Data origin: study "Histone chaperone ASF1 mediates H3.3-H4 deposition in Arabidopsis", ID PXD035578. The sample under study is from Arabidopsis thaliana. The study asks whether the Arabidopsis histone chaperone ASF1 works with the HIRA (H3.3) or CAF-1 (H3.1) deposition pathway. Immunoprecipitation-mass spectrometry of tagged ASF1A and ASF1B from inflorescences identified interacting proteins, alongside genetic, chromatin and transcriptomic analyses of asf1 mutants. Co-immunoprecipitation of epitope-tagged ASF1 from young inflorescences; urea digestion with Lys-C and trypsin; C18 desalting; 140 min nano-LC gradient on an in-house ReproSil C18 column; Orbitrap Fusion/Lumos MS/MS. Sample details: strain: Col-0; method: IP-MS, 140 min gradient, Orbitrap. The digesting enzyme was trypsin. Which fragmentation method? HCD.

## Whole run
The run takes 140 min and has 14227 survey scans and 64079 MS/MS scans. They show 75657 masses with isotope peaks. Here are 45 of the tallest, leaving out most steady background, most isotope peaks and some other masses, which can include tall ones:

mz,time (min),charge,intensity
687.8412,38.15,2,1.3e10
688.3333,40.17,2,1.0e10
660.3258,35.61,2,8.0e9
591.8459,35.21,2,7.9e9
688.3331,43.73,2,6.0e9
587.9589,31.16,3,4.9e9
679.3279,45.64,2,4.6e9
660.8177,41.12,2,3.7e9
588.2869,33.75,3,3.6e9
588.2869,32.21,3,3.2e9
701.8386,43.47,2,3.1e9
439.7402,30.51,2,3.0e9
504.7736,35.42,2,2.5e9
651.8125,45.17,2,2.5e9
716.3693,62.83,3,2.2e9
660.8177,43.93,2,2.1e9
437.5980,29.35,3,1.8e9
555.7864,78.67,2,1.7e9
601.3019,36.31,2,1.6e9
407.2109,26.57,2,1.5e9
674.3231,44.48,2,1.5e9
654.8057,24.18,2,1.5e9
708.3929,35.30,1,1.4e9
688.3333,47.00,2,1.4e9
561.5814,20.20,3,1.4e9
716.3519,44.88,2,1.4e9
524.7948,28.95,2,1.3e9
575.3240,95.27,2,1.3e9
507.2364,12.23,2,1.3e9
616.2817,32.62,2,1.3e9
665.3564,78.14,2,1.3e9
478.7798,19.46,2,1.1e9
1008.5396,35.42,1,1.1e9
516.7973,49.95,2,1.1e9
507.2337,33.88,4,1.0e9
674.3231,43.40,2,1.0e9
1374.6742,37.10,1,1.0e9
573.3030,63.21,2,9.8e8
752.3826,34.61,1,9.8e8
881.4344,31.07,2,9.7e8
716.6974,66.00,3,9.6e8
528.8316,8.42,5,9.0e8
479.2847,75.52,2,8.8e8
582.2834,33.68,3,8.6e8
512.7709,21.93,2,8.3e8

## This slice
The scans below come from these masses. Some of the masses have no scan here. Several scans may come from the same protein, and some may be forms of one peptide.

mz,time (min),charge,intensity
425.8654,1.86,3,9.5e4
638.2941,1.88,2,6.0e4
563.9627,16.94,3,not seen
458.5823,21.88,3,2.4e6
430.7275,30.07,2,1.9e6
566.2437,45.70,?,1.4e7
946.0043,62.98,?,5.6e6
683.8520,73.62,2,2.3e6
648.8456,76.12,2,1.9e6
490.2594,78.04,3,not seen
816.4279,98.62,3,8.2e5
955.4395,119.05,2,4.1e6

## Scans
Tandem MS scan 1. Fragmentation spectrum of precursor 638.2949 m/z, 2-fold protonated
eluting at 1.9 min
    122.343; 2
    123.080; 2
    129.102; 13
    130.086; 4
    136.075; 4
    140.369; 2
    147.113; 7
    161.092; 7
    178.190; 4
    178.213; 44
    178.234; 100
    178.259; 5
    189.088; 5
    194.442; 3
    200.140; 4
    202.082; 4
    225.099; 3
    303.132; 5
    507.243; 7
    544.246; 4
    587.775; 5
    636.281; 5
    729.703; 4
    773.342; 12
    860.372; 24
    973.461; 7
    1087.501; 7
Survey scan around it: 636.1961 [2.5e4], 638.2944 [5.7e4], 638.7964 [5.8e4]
Peak assignments: 147.113 [y1]; 507.243 [y5]; 636.281 [y6]; 773.342 [y7]; 860.372 [y8]; 973.461 [y9]; 1087.501 [y10]; 544.246 [y10²⁺]; 587.775 [y11²⁺]; 189.088 [b2]; 303.132 [b3]; 129.102 [y1-H2O]; 130.086 [y1-NH3]; 161.092 [a2]
Interpretation: TSNLSHETSGDK
Certainty: firm, 99%
Source protein: Exosome complex exonuclease RRP44 homolog A (RRP44A, Q9SHL7)

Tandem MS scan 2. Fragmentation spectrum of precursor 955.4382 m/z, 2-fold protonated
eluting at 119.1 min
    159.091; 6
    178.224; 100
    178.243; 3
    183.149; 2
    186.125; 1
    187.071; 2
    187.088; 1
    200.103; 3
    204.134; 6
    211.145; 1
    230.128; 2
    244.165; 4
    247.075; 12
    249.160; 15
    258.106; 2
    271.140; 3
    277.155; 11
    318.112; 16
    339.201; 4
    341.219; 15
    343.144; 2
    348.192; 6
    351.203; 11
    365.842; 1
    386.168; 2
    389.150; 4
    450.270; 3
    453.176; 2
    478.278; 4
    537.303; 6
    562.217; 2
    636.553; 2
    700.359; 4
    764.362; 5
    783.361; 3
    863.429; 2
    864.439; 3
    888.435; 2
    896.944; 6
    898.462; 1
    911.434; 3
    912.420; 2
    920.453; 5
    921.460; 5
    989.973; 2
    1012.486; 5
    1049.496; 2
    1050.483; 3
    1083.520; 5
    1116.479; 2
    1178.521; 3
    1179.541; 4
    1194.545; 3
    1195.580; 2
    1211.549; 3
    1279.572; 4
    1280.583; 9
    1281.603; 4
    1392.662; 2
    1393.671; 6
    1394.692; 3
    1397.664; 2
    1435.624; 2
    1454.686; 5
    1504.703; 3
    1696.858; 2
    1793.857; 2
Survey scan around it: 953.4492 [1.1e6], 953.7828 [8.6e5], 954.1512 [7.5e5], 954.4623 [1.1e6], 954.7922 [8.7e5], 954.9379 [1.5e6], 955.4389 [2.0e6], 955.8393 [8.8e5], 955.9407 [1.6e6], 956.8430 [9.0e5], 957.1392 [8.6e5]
Peak assignments: 204.134 [y2]; 351.203 [y3]; 450.270 [y4]; 1793.857 [y15]; 186.125 [y2-H2O]; 1504.703 [y12-H2O]
Interpretation: DIASEYNVYEQM[+15.9949]VFGK at M+1
Certainty: tentative, 55%
Lower-ranked matches: none of these (tentative, 45%)
Source protein: Alanine-tRNA ligase (At2g45060, Q94AZ5), if the peptide is right

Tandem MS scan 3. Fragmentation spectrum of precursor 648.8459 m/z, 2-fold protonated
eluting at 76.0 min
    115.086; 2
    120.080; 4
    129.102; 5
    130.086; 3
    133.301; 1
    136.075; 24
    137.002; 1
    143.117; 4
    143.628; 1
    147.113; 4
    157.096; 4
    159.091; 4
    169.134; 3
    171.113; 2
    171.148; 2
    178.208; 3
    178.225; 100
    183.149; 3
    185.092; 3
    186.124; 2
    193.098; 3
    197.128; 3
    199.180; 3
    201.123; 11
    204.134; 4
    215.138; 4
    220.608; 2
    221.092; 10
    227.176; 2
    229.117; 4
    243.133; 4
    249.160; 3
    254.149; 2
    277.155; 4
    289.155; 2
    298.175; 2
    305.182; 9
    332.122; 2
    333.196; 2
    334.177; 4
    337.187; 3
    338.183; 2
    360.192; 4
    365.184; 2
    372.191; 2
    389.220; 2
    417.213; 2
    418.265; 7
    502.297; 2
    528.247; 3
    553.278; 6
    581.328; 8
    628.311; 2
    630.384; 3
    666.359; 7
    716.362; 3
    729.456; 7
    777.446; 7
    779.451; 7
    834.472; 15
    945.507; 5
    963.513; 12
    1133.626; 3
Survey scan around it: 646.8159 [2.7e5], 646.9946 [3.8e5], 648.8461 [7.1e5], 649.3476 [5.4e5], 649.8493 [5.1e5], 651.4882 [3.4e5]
Peak assignments: 147.113 [y1]; 204.134 [y2]; 305.182 [y3]; 418.265 [y4]; 581.328 [y5]; 777.446 [y7]; 834.472 [y8]; 963.513 [y9]; 1133.626 [y11]; 221.092 [b2]; 334.177 [b3]; 716.362 [b7]; 129.102 [y1-H2O]; 130.086 [y1-NH3]; 186.124 [y2-H2O]; 945.507 [y9-H2O]; 193.098 [a2]; 254.149 [internal-GPV]; 360.192 [internal-PVY]; 417.213 [internal-GPVY]; 136.075 [Y immonium]
Interpretation: YGIEGPVYLTGK
Certainty: firm, 99%
Source protein: Exosome complex exonuclease RRP44 homolog A (RRP44A, Q9SHL7)

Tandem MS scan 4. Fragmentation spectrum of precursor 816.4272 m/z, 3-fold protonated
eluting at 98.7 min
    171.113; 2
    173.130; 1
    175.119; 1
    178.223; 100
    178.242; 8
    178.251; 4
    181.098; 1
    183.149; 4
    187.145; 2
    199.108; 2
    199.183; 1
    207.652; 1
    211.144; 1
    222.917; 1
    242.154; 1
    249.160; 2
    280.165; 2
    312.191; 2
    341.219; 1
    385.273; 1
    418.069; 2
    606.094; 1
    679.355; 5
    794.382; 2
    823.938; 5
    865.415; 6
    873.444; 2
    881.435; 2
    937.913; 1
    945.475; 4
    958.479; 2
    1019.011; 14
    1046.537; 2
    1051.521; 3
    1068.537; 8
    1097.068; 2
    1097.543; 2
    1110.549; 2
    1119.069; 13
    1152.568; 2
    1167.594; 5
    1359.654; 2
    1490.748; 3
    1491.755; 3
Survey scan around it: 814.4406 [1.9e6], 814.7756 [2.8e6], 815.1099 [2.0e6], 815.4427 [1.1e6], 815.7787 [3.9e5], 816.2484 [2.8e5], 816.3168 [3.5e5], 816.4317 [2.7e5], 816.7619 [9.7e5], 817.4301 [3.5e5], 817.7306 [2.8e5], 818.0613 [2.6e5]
Peak assignments: 175.119 [y1]; 679.355 [y5]; 794.382 [y6]; 865.415 [y7]; 1051.521 [y9]; 1152.568 [y10]; 1490.748 [y13]; 823.938 [y14²⁺]; 881.435 [y15²⁺]; 945.475 [y16²⁺]; 1019.011 [y17²⁺]; 1068.537 [y18²⁺]; 1119.069 [y19²⁺]; 1167.594 [y20²⁺]; 211.144 [b2]; 312.191 [b3]; 1110.549 [y19-NH3²⁺]; 1046.537 [b19-H2O²⁺]; 183.149 [a2]; 1491.755 [y13+i]
Interpretation: LPTVFQDRPQLTSVADNLNYR
Certainty: firm, 99%
Source protein: Exosome complex exonuclease RRP44 homolog A (RRP44A, Q9SHL7)

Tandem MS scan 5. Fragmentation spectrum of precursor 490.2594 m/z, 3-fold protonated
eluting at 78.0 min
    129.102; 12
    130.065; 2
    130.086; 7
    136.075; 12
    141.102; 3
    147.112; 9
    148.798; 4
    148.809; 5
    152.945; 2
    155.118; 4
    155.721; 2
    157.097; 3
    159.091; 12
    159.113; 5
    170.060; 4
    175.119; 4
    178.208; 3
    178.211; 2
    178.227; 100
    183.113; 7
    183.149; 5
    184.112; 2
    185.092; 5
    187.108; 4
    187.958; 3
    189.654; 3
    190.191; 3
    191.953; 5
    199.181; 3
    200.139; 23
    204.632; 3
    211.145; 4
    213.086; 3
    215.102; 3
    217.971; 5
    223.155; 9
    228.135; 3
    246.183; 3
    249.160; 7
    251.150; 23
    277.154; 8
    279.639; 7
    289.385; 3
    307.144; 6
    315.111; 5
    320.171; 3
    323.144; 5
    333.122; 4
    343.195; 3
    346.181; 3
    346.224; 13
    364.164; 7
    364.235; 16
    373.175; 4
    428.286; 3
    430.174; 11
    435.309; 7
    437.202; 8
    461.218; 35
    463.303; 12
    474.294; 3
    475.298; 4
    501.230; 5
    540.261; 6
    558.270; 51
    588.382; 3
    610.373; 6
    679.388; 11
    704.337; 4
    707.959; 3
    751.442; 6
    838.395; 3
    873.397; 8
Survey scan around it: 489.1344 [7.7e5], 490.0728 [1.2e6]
Peak assignments: 147.112 [y1]; 307.144 [y2]; 364.164 [y3]; 461.218 [y4]; 558.270 [y5]; 279.639 [y5²⁺]; 251.150 [b2]; 364.235 [b3]; 463.303 [b4]; 610.373 [b5]; 129.102 [y1-H2O]; 130.086 [y1-NH3]; 346.224 [b3-H2O]; 679.388 [b6-H2O]; 223.155 [a2]; 435.309 [a4]; 315.111 [internal-PGC[+57.0215]]
Interpretation: HLLVFSVDPPGC[+57.0215]K
Certainty: firm, 99%
Source protein: Exosome complex exonuclease RRP44 homolog A (RRP44A, Q9SHL7)

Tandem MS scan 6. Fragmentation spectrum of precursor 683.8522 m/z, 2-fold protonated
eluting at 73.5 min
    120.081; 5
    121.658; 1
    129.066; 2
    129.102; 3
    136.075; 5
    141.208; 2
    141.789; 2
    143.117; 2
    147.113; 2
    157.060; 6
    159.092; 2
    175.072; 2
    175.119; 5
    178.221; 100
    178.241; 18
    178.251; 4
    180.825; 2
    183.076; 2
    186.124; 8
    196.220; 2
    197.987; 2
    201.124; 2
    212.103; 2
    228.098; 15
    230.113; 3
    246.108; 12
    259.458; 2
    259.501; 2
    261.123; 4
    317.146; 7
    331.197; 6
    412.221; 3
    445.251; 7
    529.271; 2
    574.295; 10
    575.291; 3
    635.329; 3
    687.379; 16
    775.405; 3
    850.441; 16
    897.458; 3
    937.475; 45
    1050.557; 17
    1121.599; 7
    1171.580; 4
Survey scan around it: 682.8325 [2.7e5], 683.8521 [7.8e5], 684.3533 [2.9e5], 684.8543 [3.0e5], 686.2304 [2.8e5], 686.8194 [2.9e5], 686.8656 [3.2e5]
Peak assignments: 175.119 [y1]; 445.251 [y4]; 574.295 [y5]; 687.379 [y6]; 850.441 [y7]; 937.475 [y8]; 1050.557 [y9]; 1121.599 [y10]; 175.072 [b2]; 246.108 [b3]; 317.146 [b4]; 157.060 [b2-H2O]; 228.098 [b3-H2O]; 412.221 [b5-H2O]; 775.405 [b8-H2O]; 201.124 [internal-LS]; 212.103 [internal-SAA-H2O]; 230.113 [internal-SAA]; 136.075 [Y immonium]
Interpretation: SSAALSYIEAQAR
Certainty: firm, 99%
Source protein: Exosome complex exonuclease RRP44 homolog A (RRP44A, Q9SHL7)

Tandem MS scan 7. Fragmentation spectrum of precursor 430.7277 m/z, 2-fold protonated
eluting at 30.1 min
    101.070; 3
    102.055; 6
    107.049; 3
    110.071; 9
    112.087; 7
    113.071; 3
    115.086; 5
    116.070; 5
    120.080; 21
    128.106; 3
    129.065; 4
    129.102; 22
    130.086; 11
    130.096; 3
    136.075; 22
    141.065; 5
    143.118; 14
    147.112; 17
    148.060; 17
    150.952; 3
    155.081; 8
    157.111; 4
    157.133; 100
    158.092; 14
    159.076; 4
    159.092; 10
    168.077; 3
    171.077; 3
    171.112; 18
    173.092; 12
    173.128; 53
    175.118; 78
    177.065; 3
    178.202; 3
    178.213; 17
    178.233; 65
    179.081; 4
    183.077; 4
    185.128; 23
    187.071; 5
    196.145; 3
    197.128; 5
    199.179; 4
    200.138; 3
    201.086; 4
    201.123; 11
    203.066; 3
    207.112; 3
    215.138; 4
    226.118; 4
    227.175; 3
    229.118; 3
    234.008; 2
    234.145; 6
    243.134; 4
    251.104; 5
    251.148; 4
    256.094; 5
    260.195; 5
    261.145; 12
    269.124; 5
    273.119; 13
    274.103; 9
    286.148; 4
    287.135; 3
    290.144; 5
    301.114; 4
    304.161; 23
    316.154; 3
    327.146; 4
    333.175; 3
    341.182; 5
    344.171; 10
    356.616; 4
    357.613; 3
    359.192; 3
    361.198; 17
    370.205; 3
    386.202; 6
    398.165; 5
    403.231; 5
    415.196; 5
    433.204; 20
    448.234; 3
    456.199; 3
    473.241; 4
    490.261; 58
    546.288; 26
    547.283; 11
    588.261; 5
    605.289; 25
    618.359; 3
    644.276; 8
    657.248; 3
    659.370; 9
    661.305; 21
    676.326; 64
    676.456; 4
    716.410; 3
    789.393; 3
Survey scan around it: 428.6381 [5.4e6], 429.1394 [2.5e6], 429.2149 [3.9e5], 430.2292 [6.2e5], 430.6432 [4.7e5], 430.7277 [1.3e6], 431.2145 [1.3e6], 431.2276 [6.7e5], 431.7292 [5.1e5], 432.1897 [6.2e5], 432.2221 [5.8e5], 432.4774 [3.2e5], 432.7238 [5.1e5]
Peak assignments: 175.118 [y1]; 290.144 [y2]; 403.231 [y3]; 490.261 [y4]; 605.289 [y5]; 676.326 [y6]; 185.128 [b2]; 158.092 [y1-NH3]; 273.119 [y2-NH3]; 386.202 [y3-NH3]; 588.261 [y5-NH3]; 157.133 [a2]; 256.094 [internal-ADS-H2O]; 274.103 [internal-ADS]; 112.087 [R-NH3 immonium]
Interpretation: ALADSLDR
Certainty: firm, 99%
Source protein: Exosome complex exonuclease RRP44 homolog A (RRP44A, Q9SHL7)

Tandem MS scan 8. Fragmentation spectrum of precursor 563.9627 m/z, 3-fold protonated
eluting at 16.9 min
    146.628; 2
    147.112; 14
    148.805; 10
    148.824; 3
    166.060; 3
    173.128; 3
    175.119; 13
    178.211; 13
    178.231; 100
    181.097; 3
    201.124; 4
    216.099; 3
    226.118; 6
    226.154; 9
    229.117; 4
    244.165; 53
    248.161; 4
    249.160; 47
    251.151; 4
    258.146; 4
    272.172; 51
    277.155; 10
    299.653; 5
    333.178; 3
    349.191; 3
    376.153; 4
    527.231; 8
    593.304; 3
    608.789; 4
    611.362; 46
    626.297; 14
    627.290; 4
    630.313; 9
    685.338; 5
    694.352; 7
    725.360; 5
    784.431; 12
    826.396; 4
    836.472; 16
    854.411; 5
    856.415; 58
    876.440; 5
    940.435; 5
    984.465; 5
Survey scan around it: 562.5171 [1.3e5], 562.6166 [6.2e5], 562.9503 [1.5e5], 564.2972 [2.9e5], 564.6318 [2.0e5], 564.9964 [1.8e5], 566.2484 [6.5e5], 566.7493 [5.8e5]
Peak assignments: 147.112 [y1]; 244.165 [y2]; 611.362 [y5]; 836.472 [y7]; 251.151 [b2]; 527.231 [b4]; 626.297 [b5]; 725.360 [b6]; 854.411 [b7]; 226.154 [y2-H2O]; 376.153 [internal-M[+15.9949]EV]
Interpretation: IHM[+15.9949]EVVEPQPNRPK
Certainty: firm, 99%
Source protein: Exosome complex exonuclease RRP44 homolog A (RRP44A, Q9SHL7)

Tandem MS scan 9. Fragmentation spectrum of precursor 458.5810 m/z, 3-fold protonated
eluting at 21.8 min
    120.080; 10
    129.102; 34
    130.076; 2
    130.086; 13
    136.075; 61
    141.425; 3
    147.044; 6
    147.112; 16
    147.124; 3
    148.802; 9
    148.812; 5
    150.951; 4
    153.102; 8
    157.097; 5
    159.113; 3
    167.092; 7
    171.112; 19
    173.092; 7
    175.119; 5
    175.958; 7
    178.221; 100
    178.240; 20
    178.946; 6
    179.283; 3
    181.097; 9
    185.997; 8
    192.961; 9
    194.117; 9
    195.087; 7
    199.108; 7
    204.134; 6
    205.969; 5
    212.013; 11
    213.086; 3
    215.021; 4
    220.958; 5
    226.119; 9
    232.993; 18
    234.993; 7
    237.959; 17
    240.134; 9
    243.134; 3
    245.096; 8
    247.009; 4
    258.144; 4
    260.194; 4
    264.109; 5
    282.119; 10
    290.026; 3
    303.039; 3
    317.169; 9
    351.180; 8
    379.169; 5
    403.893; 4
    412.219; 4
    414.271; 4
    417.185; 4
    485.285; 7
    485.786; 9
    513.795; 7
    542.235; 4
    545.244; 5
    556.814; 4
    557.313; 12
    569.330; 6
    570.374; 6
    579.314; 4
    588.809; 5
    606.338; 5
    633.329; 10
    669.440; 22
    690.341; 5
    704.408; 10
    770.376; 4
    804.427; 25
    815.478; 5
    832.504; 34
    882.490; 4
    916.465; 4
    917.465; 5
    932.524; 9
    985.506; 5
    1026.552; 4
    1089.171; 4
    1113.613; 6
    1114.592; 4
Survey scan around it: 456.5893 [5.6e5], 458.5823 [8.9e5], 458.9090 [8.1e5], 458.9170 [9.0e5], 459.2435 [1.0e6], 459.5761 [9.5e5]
Peak assignments: 147.112 [y1]; 204.134 [y2]; 159.113 [y3²⁺]; 414.271 [y4]; 570.374 [y5]; 669.440 [y6]; 832.504 [y7]; 485.285 [y8²⁺]; 513.795 [y9²⁺]; 1113.613 [y10]; 557.313 [y10²⁺]; 542.235 [b5]; 129.102 [y1-H2O]; 130.086 [y1-NH3]; 815.478 [y7-NH3]; 264.109 [internal-SGH-H2O]; 282.119 [internal-SGH]; 379.169 [internal-PSGH]; 136.075 [Y immonium]
Interpretation: YPSGHYVRPIGK
Certainty: firm, 99%
Source protein: Exosome complex exonuclease RRP44 homolog A (RRP44A, Q9SHL7)

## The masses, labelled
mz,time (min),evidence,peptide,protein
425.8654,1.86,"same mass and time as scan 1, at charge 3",TSNLSHETSGDK,RRP44A
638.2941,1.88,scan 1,TSNLSHETSGDK,RRP44A
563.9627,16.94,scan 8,IHM[+15.9949]EVVEPQPNRPK,RRP44A
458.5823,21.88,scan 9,YPSGHYVRPIGK,RRP44A
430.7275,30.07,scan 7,ALADSLDR,RRP44A
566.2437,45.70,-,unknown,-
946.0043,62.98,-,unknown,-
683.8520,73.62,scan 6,SSAALSYIEAQAR,RRP44A
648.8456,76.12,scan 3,YGIEGPVYLTGK,RRP44A
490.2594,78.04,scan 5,HLLVFSVDPPGC[+57.0215]K,RRP44A
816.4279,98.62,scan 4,LPTVFQDRPQLTSVADNLNYR,RRP44A
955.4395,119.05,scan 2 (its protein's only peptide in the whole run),DIASEYNVYEQM[+15.9949]VFGK at M+1 (uncertain),"Alanine-tRNA ligase (Q94AZ5), if the peptide is right (rests on one peptide)"

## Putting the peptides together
- Scans 1, 3, 4, 5, 6, 7, 8 and 9: 8 peptides of Exosome complex exonuclease RRP44 homolog A (RRP44A, Q9SHL7). These scans cover residues 319-330, 411-422, 474-486, 586-598, 722-729, 803-823, 869-880 and 914-927 of its 933 residues.